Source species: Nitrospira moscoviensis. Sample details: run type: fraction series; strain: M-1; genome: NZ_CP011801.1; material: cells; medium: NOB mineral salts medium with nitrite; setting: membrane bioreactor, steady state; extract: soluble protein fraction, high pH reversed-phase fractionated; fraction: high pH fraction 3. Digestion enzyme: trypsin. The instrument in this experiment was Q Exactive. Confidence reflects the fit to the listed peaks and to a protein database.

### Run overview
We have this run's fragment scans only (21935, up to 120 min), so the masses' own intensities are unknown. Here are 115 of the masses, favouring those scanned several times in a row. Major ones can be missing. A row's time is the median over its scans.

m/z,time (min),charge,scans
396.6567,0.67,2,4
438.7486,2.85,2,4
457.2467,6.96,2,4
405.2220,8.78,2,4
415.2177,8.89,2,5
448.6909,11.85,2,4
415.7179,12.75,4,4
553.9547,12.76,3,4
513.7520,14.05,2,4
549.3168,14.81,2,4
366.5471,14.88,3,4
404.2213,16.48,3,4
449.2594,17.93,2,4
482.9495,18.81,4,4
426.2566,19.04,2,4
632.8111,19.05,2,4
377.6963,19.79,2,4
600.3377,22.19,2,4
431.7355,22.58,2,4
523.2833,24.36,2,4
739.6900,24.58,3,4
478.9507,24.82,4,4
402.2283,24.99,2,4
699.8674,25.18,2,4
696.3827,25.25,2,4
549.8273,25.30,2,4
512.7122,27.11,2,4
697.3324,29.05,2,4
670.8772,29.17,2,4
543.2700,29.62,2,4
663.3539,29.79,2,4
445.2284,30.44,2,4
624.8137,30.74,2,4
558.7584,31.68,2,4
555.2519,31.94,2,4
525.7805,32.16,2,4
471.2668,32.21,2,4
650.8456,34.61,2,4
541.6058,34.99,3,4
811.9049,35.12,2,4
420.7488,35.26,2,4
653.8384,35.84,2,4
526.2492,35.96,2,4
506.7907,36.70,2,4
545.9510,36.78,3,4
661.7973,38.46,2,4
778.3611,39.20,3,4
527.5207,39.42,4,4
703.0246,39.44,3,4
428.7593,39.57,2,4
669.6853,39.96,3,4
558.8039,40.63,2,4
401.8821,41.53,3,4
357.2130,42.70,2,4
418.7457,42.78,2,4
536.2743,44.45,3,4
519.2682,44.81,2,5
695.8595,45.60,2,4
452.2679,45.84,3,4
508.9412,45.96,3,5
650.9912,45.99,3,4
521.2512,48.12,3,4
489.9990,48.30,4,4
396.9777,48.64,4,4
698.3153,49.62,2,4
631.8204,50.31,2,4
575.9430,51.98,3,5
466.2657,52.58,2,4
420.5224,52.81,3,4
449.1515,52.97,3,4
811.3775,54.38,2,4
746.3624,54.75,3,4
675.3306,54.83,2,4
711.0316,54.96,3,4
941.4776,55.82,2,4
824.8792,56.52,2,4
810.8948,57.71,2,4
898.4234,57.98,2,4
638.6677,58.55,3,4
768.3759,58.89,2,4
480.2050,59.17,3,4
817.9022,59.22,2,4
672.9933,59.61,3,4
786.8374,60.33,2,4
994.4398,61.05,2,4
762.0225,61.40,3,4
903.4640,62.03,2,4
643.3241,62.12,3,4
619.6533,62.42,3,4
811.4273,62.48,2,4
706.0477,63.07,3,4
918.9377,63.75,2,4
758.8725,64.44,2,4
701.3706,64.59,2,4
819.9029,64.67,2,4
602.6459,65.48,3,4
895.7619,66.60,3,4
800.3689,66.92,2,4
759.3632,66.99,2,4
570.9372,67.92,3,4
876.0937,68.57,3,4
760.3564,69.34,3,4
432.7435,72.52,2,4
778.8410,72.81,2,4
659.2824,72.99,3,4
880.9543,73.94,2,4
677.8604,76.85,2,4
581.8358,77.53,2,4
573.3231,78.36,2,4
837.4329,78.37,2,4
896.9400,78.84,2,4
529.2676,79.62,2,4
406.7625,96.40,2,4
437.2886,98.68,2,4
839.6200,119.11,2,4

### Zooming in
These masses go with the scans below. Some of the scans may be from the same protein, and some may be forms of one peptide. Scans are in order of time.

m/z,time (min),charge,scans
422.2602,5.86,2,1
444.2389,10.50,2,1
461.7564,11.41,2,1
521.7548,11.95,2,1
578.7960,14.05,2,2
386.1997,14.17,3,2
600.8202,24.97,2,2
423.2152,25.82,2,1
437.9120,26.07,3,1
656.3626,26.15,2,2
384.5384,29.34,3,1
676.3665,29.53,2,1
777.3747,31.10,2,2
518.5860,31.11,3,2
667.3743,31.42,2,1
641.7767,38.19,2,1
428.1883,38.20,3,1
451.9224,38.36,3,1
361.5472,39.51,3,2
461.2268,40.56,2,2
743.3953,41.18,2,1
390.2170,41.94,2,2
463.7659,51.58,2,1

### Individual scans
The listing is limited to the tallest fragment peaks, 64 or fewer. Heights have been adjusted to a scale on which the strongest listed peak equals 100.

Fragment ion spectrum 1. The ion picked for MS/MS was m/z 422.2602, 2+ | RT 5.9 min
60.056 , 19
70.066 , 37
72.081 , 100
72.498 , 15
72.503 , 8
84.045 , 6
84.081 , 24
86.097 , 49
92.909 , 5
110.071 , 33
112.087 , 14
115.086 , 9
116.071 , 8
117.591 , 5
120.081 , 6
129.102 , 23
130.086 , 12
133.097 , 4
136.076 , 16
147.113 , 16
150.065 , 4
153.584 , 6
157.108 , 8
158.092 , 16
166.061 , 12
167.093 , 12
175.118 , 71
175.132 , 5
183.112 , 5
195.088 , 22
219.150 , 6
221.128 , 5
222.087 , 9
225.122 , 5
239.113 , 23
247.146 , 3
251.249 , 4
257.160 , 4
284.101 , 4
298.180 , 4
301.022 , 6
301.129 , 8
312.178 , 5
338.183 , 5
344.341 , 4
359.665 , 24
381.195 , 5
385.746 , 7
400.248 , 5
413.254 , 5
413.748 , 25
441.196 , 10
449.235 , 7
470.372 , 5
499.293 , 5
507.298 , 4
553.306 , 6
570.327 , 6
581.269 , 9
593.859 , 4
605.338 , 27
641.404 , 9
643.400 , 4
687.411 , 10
Candidate peptides:
- RTGIAAVR (90%)
What each peak is: imm(V) at 72.08, imm(L/I) at 86.10, imm(R-NH3) at 112.09, y1-H2O at 157.11, y1-NH3 at 158.09, y1 at 175.12, y2-NH3 at 257.16, parent-H2O 2+ at 413.25, parent-NH3 2+ at 413.75, b5 at 499.29, b6-NH3 at 553.31, b6 at 570.33, y7 at 687.41

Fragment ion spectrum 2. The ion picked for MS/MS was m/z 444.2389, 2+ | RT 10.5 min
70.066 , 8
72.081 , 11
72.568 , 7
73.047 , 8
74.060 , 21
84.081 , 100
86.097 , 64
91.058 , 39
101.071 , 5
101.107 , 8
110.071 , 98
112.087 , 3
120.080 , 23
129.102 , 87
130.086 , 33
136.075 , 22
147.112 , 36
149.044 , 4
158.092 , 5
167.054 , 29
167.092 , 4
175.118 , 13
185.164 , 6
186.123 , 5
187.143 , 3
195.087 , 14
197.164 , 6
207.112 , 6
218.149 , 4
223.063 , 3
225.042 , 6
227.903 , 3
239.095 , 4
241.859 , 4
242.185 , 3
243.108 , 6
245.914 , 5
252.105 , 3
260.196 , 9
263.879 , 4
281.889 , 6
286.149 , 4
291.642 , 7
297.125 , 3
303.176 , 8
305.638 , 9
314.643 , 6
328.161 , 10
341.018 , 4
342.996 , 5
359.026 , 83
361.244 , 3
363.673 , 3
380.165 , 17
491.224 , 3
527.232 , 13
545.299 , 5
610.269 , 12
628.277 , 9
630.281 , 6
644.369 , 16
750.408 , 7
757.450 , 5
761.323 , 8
Candidate peptides:
- HGGQFTIK (99%)
What each peak is: imm(T) at 74.06, imm(K-NH3) at 84.08, imm(L/I) at 86.10, imm(Q) at 101.07, imm(K) at 101.11, imm(H) at 110.07, imm(F) at 120.08, y1-H2O at 129.10, y1-NH3 at 130.09, y1 at 147.11, a2 at 167.09, b2 at 195.09, y2-H2O at 242.19, int. GGQ at 243.11, b3 at 252.11, y2 at 260.20, b6-H2O 2+ at 305.64, b6 2+ at 314.64, y3 at 361.24, b4 at 380.17, b5 at 527.23, b6-H2O at 610.27, b6 at 628.28, y7 at 750.41

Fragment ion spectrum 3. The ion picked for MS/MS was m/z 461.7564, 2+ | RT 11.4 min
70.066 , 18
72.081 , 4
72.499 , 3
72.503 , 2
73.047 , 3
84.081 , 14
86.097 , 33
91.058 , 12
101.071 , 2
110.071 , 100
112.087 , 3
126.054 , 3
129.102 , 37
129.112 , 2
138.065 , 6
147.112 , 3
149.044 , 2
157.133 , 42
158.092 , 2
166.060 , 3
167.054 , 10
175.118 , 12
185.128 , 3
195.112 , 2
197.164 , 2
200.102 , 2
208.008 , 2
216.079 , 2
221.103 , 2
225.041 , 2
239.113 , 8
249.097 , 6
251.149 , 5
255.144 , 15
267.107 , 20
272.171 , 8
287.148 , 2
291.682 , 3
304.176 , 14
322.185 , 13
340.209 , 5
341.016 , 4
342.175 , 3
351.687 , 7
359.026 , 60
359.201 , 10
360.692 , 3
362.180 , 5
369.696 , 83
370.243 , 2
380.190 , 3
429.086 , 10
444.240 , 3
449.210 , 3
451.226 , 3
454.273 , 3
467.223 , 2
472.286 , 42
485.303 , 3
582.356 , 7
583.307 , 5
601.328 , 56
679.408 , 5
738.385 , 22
Candidate peptides:
- AIHELSPR (99%)
What each peak is: imm(P) at 70.07, imm(L/I) at 86.10, imm(H) at 110.07, imm(R-NH3) at 112.09, imm(R) at 129.11, a2 at 157.13, y1-NH3 at 158.09, y1 at 175.12, b2 at 185.13, int. HE-CO at 239.11, int. HE-H2O at 249.10, int. IH at 251.15, y2-NH3 at 255.14, int. HE at 267.11, y2 at 272.17, b3-H2O at 304.18, b3 at 322.19, y3-NH3 at 342.18, y3 at 359.20, y6-H2O 2+ at 360.69, int. IHE-H2O at 362.18, y6 2+ at 369.70, int. IHE at 380.19, b4 at 451.23, y4-H2O at 454.27, int. HELS at 467.22, y4 at 472.29, y5 at 601.33, y6 at 738.39

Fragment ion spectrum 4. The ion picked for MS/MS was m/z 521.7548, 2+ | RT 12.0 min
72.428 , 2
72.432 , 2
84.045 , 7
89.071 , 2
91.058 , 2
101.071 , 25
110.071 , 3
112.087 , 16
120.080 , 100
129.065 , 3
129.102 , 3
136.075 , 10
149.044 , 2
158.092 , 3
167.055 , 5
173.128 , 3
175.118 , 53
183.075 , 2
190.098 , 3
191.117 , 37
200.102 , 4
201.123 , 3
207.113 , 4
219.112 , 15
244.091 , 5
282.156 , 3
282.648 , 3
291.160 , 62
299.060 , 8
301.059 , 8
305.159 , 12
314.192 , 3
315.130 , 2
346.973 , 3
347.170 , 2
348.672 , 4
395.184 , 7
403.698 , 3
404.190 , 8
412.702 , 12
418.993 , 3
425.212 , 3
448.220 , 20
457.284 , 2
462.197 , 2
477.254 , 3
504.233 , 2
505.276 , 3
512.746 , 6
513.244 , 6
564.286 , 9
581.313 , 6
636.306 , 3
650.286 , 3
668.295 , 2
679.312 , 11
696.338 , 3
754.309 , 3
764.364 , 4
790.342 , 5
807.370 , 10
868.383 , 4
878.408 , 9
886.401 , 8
Candidate peptides:
- FAQDSYRR (98%)
What each peak is: imm(Q-NH3) at 84.05, imm(Q) at 101.07, imm(R-NH3) at 112.09, imm(F) at 120.08, imm(Y) at 136.08, y1-NH3 at 158.09, y1 at 175.12, a2 at 191.12, int. AQ at 200.10, b2 at 219.11, int. QD at 244.09, y4-H2O 2+ at 282.16, y4-NH3 2+ at 282.65, y4 2+ at 291.16, y2-NH3 at 314.19, int. AQD at 315.13, b3 at 347.17, y5 2+ at 348.67, y6-H2O 2+ at 403.70, y6-NH3 2+ at 404.19, y6 2+ at 412.70, y7 2+ at 448.22, b4 at 462.20, y3-NH3 at 477.25, parent-H2O 2+ at 512.75, parent-NH3 2+ at 513.24, y4-NH3 at 564.29, y4 at 581.31, y5-NH3 at 679.31, y5 at 696.34, y6-NH3 at 807.37, b7 at 868.38, y7-NH3 at 878.41

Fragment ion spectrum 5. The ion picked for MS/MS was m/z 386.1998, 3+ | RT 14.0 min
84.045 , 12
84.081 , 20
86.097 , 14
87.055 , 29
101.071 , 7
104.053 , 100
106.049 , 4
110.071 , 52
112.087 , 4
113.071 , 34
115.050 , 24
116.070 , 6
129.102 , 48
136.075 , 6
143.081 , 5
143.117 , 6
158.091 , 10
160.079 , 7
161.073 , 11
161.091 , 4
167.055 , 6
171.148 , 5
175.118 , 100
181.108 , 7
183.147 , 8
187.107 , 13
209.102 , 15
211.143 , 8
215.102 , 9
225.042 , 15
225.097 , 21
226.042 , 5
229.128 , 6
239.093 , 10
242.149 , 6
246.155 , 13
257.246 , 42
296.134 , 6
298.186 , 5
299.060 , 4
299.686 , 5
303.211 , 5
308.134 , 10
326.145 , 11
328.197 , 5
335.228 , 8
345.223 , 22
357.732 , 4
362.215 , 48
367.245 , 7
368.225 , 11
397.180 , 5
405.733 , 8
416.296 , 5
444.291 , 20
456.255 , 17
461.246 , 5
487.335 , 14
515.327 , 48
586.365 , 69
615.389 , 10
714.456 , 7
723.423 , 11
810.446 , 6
Candidate peptides:
- GGMTSHAAVVAR (99%)
What each peak is: a2 at 87.06, imm(M) at 104.05, imm(H) at 110.07, imm(R-NH3) at 112.09, b2 at 115.05, int. AA at 143.08, y1-NH3 at 158.09, y1 at 175.12, int. HA-CO at 181.11, int. HA at 209.10, int. SH at 225.10, y2-NH3 at 229.13, int. AAV at 242.15, y2 at 246.16, int. SHA at 296.13, int. TSH-H2O at 308.13, int. TSH at 326.15, y3-NH3 at 328.20, y3 at 345.22, y7 2+ at 362.22, int. TSHA at 397.18, y8 2+ at 405.73, y4 at 444.29, y9 2+ at 456.26, y5 at 515.33, y6 at 586.37, y7 at 723.42

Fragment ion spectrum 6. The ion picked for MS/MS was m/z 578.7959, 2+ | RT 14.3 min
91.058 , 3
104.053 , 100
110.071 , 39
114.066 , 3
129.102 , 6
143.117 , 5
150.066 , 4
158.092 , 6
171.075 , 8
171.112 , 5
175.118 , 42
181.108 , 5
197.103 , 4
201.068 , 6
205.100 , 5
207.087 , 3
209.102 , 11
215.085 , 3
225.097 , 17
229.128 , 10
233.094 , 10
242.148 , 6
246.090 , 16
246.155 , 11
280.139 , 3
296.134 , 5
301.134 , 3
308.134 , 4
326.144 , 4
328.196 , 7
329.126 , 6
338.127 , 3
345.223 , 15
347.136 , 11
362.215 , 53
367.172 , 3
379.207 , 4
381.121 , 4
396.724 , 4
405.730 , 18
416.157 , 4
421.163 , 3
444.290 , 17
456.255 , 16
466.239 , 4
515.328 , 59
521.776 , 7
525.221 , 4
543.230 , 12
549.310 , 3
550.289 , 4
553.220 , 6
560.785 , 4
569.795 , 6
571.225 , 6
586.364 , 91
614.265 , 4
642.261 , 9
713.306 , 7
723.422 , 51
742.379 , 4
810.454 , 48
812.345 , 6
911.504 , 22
The same neutral mass as scan 5, in a different charge state and at about the same time. Shared peaks include that scan's y3, y4, y5, y6, y7, y7 2+, y8 2+ and y9 2+.
Candidate peptides:
- GGMTSHAAVVAR (99%)
What each peak is: imm(M) at 104.05, imm(H) at 110.07, int. AV-CO at 143.12, y1-NH3 at 158.09, int. AV at 171.11, y1 at 175.12, int. HA-CO at 181.11, int. SH-CO at 197.10, int. MT-CO at 205.10, int. SH-H2O at 207.09, int. HA at 209.10, int. MT-H2O at 215.09, int. SH at 225.10, y2-NH3 at 229.13, int. MT at 233.09, int. AAV at 242.15, b3 at 246.09, y2 at 246.16, int. HAA at 280.14, int. SHA at 296.13, int. TSH-H2O at 308.13, int. TSH at 326.14, y3-NH3 at 328.20, b4-H2O at 329.13, y3 at 345.22, b4 at 347.14, y7 2+ at 362.22, int. SHAA at 367.17, int. HAAV at 379.21, y8-H2O 2+ at 396.72, y8 2+ at 405.73, b5-H2O at 416.16, y4 at 444.29, y9 2+ at 456.26, y5 at 515.33, y10 2+ at 521.78, a6 at 543.23, y11 2+ at 550.29, b6-H2O at 553.22, parent-H2O 2+ at 569.80, b6 at 571.23, y6 at 586.36, a7 at 614.27, b7 at 642.26, b8 at 713.31, y7 at 723.42, y8 at 810.45, y9 at 911.50

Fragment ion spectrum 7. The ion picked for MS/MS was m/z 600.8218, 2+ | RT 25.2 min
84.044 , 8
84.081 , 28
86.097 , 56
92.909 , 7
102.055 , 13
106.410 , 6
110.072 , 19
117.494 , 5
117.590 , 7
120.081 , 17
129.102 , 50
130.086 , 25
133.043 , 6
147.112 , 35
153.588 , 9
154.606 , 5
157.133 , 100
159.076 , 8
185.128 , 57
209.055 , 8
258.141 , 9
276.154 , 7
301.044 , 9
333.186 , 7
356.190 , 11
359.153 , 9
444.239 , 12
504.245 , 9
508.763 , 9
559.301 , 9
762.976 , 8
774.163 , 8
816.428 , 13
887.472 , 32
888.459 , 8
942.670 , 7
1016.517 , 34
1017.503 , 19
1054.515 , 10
Candidate peptides:
- ALEAGRVPMEK (99%)
What each peak is: imm(E-H2O) at 84.04, imm(K-NH3) at 84.08, imm(L/I) at 86.10, imm(E) at 102.06, y1-H2O at 129.10, y1-NH3 at 130.09, y1 at 147.11, a2 at 157.13, b2 at 185.13, y2-H2O at 258.14, y2 at 276.15, y8 2+ at 444.24, y4 at 504.25, y9 2+ at 508.76, y7 at 816.43, y8 at 887.47, y9 at 1016.52

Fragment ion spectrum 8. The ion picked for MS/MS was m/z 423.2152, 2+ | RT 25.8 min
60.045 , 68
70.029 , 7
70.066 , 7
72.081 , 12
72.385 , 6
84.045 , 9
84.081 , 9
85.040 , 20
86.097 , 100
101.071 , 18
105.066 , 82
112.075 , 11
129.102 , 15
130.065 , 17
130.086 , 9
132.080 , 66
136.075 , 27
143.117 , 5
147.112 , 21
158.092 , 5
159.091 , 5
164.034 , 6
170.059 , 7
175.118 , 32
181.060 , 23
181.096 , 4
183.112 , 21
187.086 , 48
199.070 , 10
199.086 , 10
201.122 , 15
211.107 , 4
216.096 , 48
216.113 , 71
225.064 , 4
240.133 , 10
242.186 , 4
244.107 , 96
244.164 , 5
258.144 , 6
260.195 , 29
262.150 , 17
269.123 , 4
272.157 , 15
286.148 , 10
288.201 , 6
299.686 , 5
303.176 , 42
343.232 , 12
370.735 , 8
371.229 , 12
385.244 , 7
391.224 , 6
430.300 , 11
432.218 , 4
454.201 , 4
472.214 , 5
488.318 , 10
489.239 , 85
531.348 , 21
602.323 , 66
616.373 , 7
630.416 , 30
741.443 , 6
Candidate peptides:
- GWIGEQR (99%)
What each peak is: imm(E-H2O) at 84.05, imm(L/I) at 86.10, imm(Q) at 101.07, y1-NH3 at 158.09, imm(W) at 159.09, y1 at 175.12, a2 at 216.11, b2 at 244.11, y2-NH3 at 286.15, y2 at 303.18, y3 at 432.22, y4-NH3 at 472.21, y4 at 489.24, y5 at 602.32

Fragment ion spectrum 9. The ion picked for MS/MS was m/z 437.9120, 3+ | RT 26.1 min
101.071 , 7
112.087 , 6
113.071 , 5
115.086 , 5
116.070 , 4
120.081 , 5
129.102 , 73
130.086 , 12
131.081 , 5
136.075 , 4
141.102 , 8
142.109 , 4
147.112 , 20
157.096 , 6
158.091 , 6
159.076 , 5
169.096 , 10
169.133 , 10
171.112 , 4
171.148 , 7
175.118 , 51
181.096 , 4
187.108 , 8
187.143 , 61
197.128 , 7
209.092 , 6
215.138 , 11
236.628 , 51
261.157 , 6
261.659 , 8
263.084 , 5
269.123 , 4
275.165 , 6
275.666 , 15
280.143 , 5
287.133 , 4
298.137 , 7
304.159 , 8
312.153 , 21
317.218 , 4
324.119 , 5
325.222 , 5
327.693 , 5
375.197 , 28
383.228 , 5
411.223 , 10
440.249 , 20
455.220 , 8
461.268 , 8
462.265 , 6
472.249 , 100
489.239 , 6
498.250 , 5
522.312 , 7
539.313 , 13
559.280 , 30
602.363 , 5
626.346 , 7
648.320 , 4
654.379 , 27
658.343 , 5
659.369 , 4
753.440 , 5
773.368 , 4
Candidate peptides:
- TIKPVDVSPAER (99%)
What each peak is: imm(R-NH3) at 112.09, int. PA-CO at 141.10, y1-NH3 at 158.09, int. PA at 169.10, y1 at 175.12, int. VS at 187.11, a2 at 187.14, b2-H2O at 197.13, b2 at 215.14, y4 2+ at 236.63, y5 2+ at 280.14, y2-NH3 at 287.13, int. PAE at 298.14, y2 at 304.16, int. PVD at 312.15, b3-H2O at 325.22, b6 2+ at 327.69, y3 at 375.20, int. PVDV at 411.22, int. KPVD at 440.25, y4-NH3 at 455.22, y4 at 472.25, int. PVDVS at 498.25, y5 at 559.28, b6 at 654.38, y6 at 658.34, b7 at 753.44, y7 at 773.37

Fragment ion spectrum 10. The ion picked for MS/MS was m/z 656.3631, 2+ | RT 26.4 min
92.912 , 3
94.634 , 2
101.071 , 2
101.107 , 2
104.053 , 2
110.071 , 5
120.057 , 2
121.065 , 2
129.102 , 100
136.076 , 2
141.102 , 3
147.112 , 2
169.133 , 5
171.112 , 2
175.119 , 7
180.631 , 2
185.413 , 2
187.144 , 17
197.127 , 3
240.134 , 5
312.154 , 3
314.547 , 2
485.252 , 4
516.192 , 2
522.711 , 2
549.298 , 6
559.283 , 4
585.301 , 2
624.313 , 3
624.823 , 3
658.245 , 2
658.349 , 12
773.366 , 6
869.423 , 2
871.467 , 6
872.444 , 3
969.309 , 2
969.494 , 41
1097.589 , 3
The same neutral mass as scan 9, in a different charge state and at about the same time. Shared peaks include scan 9's y1, y5, y6 and y7.
Candidate peptides:
- TIKPVDVSPAER (99%)
What each peak is: imm(K) at 101.11, y1 at 175.12, a2 at 187.14, b2-H2O at 197.13, int. PVD at 312.15, y9 2+ at 485.25, y10 2+ at 549.30, y5 at 559.28, y6 at 658.35, y7 at 773.37, y8 at 872.44, y9 at 969.49, y10 at 1097.59

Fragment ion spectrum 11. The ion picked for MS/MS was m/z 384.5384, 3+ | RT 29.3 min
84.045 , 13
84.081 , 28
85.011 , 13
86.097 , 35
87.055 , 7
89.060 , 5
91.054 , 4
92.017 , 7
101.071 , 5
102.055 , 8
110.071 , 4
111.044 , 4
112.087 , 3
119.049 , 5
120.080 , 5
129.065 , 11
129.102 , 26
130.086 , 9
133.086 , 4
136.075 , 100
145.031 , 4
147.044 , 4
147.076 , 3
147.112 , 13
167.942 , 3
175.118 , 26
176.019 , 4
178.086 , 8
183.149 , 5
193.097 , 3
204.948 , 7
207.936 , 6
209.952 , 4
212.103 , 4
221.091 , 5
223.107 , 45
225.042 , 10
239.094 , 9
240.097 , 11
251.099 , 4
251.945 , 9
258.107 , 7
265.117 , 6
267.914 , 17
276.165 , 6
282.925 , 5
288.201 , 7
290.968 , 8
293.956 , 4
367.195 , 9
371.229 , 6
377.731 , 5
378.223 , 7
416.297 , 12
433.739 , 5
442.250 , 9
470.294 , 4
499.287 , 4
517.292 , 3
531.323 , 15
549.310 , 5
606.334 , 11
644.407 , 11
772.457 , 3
Candidate peptides:
- SYEQIDKLR (99%)
What each peak is: imm(E-H2O) at 84.05, imm(K-NH3) at 84.08, imm(L/I) at 86.10, imm(Q) at 101.07, imm(E) at 102.06, imm(R-NH3) at 112.09, imm(Y) at 136.08, y1 at 175.12, a2 at 223.11, int. EQ-H2O at 240.10, b2 at 251.10, int. EQ at 258.11, y2 at 288.20, y6-H2O 2+ at 377.73, y6-NH3 2+ at 378.22, y3 at 416.30, y7-H2O 2+ at 442.25, int. IDKL at 470.29, y4 at 531.32, y5 at 644.41, y6 at 772.46

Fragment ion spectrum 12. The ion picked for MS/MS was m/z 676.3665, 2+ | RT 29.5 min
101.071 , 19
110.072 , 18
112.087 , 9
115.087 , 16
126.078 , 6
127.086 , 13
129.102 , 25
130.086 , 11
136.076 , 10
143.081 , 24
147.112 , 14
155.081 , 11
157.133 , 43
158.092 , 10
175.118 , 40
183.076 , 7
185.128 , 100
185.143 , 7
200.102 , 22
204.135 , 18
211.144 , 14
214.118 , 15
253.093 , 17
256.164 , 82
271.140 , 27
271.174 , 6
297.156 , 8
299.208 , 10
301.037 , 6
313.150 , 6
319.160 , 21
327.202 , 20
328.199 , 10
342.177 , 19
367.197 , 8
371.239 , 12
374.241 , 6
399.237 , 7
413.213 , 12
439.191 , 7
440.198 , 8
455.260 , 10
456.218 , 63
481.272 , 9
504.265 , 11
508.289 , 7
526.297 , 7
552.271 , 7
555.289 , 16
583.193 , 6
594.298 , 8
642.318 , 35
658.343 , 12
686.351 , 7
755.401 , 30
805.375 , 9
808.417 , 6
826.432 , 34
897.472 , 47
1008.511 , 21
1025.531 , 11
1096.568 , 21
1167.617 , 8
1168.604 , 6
Candidate peptides:
- LAAAQAALSVHDGK (99%)
What each peak is: imm(Q) at 101.07, imm(H) at 110.07, int. AA-CO at 115.09, y1-H2O at 129.10, y1-NH3 at 130.09, int. AA at 143.08, y1 at 147.11, a2 at 157.13, b2 at 185.13, int. AQ at 200.10, y2 at 204.14, int. AAA at 214.12, int. HD at 253.09, b3 at 256.16, int. AAQ at 271.14, a4 at 299.21, y3 at 319.16, b4 at 327.20, int. AAAQ at 342.18, y4-NH3 at 439.19, b5 at 455.26, y4 at 456.22, y10-H2O 2+ at 504.27, b6-H2O at 508.29, b6 at 526.30, y5 at 555.29, y6 at 642.32, y7 at 755.40, y8-H2O at 808.42, y8 at 826.43, y9 at 897.47, y10-NH3 at 1008.51, y10 at 1025.53, y11 at 1096.57, y12 at 1167.62

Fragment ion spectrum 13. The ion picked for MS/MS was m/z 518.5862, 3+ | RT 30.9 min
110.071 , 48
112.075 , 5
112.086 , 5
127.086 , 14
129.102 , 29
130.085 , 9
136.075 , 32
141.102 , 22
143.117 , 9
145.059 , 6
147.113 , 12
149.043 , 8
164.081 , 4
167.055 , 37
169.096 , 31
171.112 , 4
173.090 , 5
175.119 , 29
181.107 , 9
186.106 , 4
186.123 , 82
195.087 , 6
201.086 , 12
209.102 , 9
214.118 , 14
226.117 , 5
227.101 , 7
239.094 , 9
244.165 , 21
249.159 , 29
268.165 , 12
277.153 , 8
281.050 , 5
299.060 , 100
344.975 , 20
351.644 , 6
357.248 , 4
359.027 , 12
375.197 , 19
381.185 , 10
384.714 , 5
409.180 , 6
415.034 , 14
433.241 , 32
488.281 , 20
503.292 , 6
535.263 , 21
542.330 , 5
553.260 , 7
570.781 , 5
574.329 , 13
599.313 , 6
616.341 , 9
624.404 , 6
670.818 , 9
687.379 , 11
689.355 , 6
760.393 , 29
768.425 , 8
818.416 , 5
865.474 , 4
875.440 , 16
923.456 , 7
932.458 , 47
Candidate peptides:
- NVAEAHGGMAQLAER (99%)
What each peak is: imm(H) at 110.07, imm(R-NH3) at 112.09, y1 at 175.12, a2 at 186.12, b2 at 214.12, y3 at 375.20, int. AEAH at 409.18, y4 at 488.28, y10 2+ at 535.26, y11 2+ at 570.78, y5-NH3 at 599.31, y5 at 616.34, y13 2+ at 670.82, y6 at 687.38, y7 at 818.42, y8 at 875.44, y9 at 932.46

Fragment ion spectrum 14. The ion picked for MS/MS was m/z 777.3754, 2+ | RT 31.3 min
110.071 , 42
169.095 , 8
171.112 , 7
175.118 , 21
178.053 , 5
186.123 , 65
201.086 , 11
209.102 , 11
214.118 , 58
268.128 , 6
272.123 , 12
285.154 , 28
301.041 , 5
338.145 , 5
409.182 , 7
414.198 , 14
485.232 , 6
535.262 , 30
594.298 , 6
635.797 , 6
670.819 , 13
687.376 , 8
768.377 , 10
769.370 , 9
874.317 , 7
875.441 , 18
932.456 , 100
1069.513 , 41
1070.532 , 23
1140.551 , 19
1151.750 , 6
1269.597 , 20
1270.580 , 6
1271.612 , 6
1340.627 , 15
Same neutral mass as scan 13, in a different charge state and at about the same time. Recurring here: that scan's b2, y1, y6, y8, y9, y10 2+ and y13 2+.
Candidate peptides:
- NVAEAHGGMAQLAER (99%)
What each peak is: imm(H) at 110.07, int. VA at 171.11, y1 at 175.12, a2 at 186.12, int. AE at 201.09, int. AH at 209.10, b2 at 214.12, b3-NH3 at 268.13, int. AEA at 272.12, b3 at 285.15, int. EAH at 338.15, int. AEAH at 409.18, b4 at 414.20, b5 at 485.23, y10 2+ at 535.26, y13 2+ at 670.82, y6 at 687.38, y8 at 875.44, y9 at 932.46, y10 at 1069.51, y11 at 1140.55, y12 at 1269.60, y13 at 1340.63

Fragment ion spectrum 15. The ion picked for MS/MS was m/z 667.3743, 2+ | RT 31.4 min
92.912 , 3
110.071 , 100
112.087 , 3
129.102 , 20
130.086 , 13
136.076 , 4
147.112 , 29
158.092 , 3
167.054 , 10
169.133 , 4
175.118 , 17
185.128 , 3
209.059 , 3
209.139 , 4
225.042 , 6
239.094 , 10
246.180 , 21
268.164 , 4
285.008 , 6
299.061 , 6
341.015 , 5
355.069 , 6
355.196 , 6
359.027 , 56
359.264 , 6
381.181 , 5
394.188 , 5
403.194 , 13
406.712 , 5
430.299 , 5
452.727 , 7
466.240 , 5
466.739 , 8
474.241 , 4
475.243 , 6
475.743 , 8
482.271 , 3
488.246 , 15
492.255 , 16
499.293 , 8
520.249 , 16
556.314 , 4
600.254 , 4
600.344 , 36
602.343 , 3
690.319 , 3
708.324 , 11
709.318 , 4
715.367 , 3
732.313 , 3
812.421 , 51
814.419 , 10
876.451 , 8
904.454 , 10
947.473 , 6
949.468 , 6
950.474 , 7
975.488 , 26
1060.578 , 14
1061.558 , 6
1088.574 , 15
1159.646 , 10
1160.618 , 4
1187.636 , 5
Candidate peptides:
- YREASTPVALVK (99%)
What each peak is: imm(R-NH3) at 112.09, y1-H2O at 129.10, y1-NH3 at 130.09, imm(Y) at 136.08, y1 at 147.11, y2 at 246.18, int. PVA at 268.16, y3 at 359.26, b7-H2O 2+ at 394.19, b7 2+ at 403.19, y4 at 430.30, b8 2+ at 452.73, b9 2+ at 488.25, a4 at 492.26, b4 at 520.25, b6-H2O at 690.32, b6 at 708.32, a8 at 876.45, b8 at 904.45, b9 at 975.49, a10 at 1060.58, b10 at 1088.57, a11 at 1159.65, b11 at 1187.64

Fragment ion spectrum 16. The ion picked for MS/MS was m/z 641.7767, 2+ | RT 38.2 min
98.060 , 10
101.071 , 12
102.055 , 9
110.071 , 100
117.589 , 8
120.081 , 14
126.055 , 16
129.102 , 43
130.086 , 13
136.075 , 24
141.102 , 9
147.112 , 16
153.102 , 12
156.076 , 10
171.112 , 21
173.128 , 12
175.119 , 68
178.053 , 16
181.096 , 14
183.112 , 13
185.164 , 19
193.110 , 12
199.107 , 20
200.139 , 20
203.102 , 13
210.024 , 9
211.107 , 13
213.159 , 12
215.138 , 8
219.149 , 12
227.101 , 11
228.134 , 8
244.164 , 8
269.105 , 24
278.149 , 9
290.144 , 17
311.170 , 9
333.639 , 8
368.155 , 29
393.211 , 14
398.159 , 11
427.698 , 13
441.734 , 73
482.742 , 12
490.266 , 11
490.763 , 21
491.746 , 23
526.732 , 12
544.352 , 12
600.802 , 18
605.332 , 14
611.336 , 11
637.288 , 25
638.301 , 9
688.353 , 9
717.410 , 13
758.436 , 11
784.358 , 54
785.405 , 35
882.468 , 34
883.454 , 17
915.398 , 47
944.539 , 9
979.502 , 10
Candidate peptides:
- TEHMFFAEDR (99%)
What each peak is: imm(E) at 102.06, imm(H) at 110.07, imm(F) at 120.08, y1 at 175.12, a2 at 203.10, y2 at 290.14, b3 at 368.16, y8 2+ at 526.73, y5 at 637.29, y6 at 784.36, y7 at 915.40

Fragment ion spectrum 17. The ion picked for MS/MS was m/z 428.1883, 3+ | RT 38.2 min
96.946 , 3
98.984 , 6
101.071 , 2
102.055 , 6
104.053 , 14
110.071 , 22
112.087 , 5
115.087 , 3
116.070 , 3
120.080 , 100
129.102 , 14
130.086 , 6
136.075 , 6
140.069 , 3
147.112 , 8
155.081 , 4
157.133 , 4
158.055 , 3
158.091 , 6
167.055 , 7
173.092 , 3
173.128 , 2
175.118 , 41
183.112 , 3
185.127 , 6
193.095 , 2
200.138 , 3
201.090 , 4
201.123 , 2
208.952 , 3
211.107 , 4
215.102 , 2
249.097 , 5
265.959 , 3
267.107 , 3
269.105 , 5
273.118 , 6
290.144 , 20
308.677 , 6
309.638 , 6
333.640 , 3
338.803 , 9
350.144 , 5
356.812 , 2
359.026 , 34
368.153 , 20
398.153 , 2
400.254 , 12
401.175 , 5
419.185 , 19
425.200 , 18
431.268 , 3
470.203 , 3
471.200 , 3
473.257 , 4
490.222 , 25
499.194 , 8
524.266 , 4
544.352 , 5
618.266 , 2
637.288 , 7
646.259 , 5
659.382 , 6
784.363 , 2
The same neutral mass as scan 16, at another charge and at about the same time. Shared peaks include scan 16's b3, y1, y2, y5 and y6.
Candidate peptides:
- TEHMFFAEDR (99%)
What each peak is: imm(E) at 102.06, imm(M) at 104.05, imm(H) at 110.07, imm(R-NH3) at 112.09, imm(F) at 120.08, y1-NH3 at 158.09, y1 at 175.12, y3-H2O 2+ at 201.09, int. EH-H2O at 249.10, int. EH at 267.11, int. HM at 269.11, y2-NH3 at 273.12, y2 at 290.14, b3-H2O at 350.14, b3 at 368.15, y3-H2O at 401.18, y3 at 419.19, a4 at 471.20, y4 at 490.22, b4 at 499.19, a5 at 618.27, y5 at 637.29, b5 at 646.26, y6 at 784.36

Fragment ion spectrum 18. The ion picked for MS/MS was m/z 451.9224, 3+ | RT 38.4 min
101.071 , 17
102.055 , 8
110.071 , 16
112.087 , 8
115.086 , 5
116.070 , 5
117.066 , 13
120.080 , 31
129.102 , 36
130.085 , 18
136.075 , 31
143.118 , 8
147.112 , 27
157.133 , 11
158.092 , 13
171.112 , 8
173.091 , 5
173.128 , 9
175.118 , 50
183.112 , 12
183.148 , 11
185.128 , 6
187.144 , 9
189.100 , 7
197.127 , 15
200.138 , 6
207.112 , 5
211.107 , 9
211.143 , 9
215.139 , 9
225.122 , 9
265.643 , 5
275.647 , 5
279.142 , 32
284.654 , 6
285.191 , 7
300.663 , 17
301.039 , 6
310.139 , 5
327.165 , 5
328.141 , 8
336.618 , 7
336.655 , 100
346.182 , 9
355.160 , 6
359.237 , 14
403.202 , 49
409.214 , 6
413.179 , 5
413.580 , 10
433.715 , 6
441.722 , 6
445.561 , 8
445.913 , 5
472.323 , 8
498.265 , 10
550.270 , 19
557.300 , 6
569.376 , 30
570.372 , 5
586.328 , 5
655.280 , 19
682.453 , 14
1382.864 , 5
Candidate peptides:
- DRREDIPLLAR (99%)
What each peak is: imm(E) at 102.06, imm(R-NH3) at 112.09, y1-NH3 at 158.09, y1 at 175.12, b4 2+ at 279.14, y5 2+ at 285.19, b5-NH3 2+ at 328.14, b5 2+ at 336.66, y3 at 359.24, y10 3+ at 413.58, b7 2+ at 441.72, parent-H2O 3+ at 445.91, y4 at 472.32, b8 2+ at 498.27, y5 at 569.38, b5-NH3 at 655.28, y6 at 682.45

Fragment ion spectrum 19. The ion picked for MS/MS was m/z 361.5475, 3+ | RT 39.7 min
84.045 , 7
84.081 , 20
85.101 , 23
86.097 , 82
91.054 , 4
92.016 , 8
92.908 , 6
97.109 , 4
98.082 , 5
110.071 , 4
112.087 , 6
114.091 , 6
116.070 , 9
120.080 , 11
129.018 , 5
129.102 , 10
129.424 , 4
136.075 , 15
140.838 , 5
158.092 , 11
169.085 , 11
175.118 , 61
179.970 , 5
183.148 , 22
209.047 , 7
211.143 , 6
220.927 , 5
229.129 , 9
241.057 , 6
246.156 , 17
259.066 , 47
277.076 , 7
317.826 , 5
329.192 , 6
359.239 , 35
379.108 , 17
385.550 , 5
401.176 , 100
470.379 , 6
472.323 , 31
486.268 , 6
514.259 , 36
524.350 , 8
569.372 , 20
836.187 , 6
Against scan 18, the neutral mass is about 271.12 Da lighter. Recurring here: that scan's y1, y3, y4 and y5.
Candidate peptides:
- REDIPLLAR (99%)
What each peak is: imm(E-H2O) at 84.05, imm(L/I) at 86.10, imm(R-NH3) at 112.09, y1-NH3 at 158.09, y1 at 175.12, int. IP-CO at 183.15, int. IP at 211.14, y2-NH3 at 229.13, y2 at 246.16, y3 at 359.24, b3 at 401.18, y4 at 472.32, a4 at 486.27, b4 at 514.26, y5 at 569.37

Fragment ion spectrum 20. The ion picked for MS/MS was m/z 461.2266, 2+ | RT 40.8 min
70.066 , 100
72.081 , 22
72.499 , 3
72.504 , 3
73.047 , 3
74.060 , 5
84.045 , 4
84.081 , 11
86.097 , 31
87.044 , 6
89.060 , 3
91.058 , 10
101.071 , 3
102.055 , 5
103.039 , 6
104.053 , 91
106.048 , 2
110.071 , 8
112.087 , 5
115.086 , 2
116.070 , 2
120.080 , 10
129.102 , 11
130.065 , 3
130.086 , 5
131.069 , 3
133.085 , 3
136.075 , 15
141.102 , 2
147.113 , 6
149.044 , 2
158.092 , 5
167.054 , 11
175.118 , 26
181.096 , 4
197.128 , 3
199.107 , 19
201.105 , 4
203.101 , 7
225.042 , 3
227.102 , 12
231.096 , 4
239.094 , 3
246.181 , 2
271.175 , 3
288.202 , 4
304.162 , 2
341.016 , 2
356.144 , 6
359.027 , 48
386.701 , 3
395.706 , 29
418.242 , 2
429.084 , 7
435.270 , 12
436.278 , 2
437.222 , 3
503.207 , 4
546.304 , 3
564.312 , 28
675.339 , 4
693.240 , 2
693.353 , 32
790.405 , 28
Candidate peptides:
- MPEEFIR (99%)
What each peak is: imm(P) at 70.07, imm(E-H2O) at 84.05, imm(L/I) at 86.10, imm(E) at 102.06, imm(M) at 104.05, imm(R-NH3) at 112.09, imm(F) at 120.08, y1-NH3 at 158.09, y1 at 175.12, int. PE-CO at 199.11, a2 at 201.11, int. PE at 227.10, y2-NH3 at 271.18, y2 at 288.20, int. PEE at 356.14, y6-H2O 2+ at 386.70, y6 2+ at 395.71, y3-NH3 at 418.24, y3 at 435.27, y4-H2O at 546.30, y4 at 564.31, y5-H2O at 675.34, y5 at 693.35, y6 at 790.41

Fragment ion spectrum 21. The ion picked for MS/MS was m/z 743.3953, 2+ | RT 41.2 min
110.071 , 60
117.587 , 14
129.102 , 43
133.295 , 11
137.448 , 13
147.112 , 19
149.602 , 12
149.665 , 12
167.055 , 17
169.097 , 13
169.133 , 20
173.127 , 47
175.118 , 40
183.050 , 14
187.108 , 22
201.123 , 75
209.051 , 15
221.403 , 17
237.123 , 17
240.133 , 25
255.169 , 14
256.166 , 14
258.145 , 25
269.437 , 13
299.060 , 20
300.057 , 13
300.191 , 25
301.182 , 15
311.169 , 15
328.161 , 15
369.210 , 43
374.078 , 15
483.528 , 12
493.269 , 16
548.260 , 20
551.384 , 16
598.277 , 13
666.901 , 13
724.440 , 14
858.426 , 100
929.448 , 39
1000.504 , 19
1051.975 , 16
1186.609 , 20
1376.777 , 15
Candidate peptides:
- SLVSVAAPAAAGQSEK (90%)
What each peak is: y1-H2O at 129.10, y1 at 147.11, a2 at 173.13, b2 at 201.12, int. AAP at 240.13, y2-H2O at 258.15, b3 at 300.19, int. AAPA at 311.17, int. AAGQ at 328.16, b4-H2O at 369.21, y5 at 548.26, y9 at 858.43, y11 at 1000.50, y13 at 1186.61

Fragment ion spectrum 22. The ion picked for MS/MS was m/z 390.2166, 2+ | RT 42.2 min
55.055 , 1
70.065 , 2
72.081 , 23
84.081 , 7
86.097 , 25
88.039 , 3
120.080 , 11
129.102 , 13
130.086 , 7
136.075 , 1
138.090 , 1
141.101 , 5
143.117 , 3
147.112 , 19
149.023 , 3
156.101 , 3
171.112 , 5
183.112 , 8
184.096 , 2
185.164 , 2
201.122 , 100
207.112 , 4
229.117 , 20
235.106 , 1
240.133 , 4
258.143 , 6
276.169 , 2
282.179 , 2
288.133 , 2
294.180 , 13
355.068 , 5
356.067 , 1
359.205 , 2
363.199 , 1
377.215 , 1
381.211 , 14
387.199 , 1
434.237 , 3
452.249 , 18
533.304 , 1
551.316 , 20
Candidate peptides:
- DLVASFK (99%)
What each peak is: imm(V) at 72.08, imm(K-NH3) at 84.08, imm(L/I) at 86.10, a1 at 88.04, imm(F) at 120.08, y1-H2O at 129.10, y1-NH3 at 130.09, int. VA-CO at 143.12, y1 at 147.11, int. VA at 171.11, a2 at 201.12, int. SF-CO at 207.11, b2 at 229.12, int. SF at 235.11, int. VAS-H2O at 240.13, int. VAS at 258.14, y2-H2O at 276.17, y2 at 294.18, y3-H2O at 363.20, y3 at 381.21, y4-H2O at 434.24, y4 at 452.25, y5-H2O at 533.30, y5 at 551.32

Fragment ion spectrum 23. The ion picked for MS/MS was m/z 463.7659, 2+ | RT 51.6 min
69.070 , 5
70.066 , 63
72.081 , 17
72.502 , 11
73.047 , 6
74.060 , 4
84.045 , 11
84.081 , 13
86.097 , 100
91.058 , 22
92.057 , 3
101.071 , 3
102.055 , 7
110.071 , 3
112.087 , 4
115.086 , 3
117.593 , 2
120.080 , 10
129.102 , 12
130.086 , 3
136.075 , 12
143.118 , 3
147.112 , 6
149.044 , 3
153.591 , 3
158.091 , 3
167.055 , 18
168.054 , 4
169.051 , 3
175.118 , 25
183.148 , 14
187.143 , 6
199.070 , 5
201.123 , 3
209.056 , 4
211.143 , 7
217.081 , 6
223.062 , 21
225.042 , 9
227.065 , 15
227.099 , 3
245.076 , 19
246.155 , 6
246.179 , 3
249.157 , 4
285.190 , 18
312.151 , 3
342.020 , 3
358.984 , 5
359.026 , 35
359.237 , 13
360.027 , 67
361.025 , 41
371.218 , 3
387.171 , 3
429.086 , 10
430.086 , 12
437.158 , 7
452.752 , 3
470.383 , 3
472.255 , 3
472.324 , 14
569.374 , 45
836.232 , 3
Compared with scan 19, this peptide measures about 156.10 Da lighter. Recurring here: that scan's y1, y2, y3, y4 and y5. Moved by the same mass: scan 19's b3 to 245.08 (b2 here).
Candidate peptides:
- EDIPLLAR (65%)
- EDIPLIAR (30%)
The sequence fits with Ile and with Leu.
What each peak is (top candidate): imm(P) at 70.07, imm(E-H2O) at 84.05, imm(L/I) at 86.10, a1 at 102.06, imm(R-NH3) at 112.09, y1-NH3 at 158.09, y1 at 175.12, int. IP-CO at 183.15, int. IP at 211.14, a2 at 217.08, b2-H2O at 227.07, b2 at 245.08, y2 at 246.16, y5 2+ at 285.19, y3 at 359.24, y4 at 472.32, y5 at 569.37

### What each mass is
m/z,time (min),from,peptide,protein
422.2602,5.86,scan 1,RTGIAAVR,ppdK
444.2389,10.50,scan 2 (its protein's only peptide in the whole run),HGGQFTIK,histidine kinase (A0A0K2GFP7) (rests on one peptide)
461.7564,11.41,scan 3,AIHELSPR,nifA
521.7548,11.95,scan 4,FAQDSYRR,ppdK
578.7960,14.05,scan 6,GGMTSHAAVVAR,ppdK
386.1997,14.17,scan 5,GGMTSHAAVVAR,ppdK
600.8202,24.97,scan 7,ALEAGRVPMEK,Uncharacterized protein (A0A0K2GIG8)
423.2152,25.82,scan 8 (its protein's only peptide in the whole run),GWIGEQR,Uncharacterized protein (A0A0K2GA59) (rests on one peptide)
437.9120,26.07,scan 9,TIKPVDVSPAER,Uncharacterized protein (A0A0K2GIG8)
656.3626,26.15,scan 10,TIKPVDVSPAER,Uncharacterized protein (A0A0K2GIG8)
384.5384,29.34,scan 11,SYEQIDKLR,nifA
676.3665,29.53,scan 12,LAAAQAALSVHDGK,ppdK
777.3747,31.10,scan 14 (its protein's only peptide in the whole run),NVAEAHGGMAQLAER,Addiction module antidote protein (A0A0K2G9T5) (rests on one peptide)
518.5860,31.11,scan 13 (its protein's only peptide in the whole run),NVAEAHGGMAQLAER,Addiction module antidote protein (A0A0K2G9T5) (rests on one peptide)
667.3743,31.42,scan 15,YREASTPVALVK,cbiH
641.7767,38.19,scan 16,TEHMFFAEDR,ppdK
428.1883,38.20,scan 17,TEHMFFAEDR,ppdK
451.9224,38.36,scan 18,DRREDIPLLAR,nifA
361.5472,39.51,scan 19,REDIPLLAR,nifA
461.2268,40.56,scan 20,MPEEFIR,Uncharacterized protein (A0A0K2GIG8)
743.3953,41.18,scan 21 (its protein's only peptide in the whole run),SLVSVAAPAAAGQSEK,Helix-hairpin-helix DNA-binding motif class 1 domain-containing protein (A0A0K2GB97) (rests on one peptide)
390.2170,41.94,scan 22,DLVASFK,ppdK
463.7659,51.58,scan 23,EDIPLLAR (I or L uncertain),nifA

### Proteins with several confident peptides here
- Scans 1, 4, 5, 6, 12, 16, 17 and 22: 6 peptides of Pyruvate, phosphate dikinase (ppdK, A0A0K2GF53). These scans cover residues 133-140, 183-189, 345-352, 454-465, 580-589 and 889-902 of its 935 residues.
- Scans 3, 11, 18, 19 and 23: 5 peptides of Nif-specific regulatory protein NifA (nifA, A0A0K2GIZ6). These scans cover residues 167-175, 238-245 and 371-381 of its 508 residues.
- Scans 7, 9, 10 and 20: 3 peptides of Uncharacterized protein (NITMOv2_4282, A0A0K2GIG8). These scans cover residues 53-63, 125-131 and 166-177 of its 230 residues.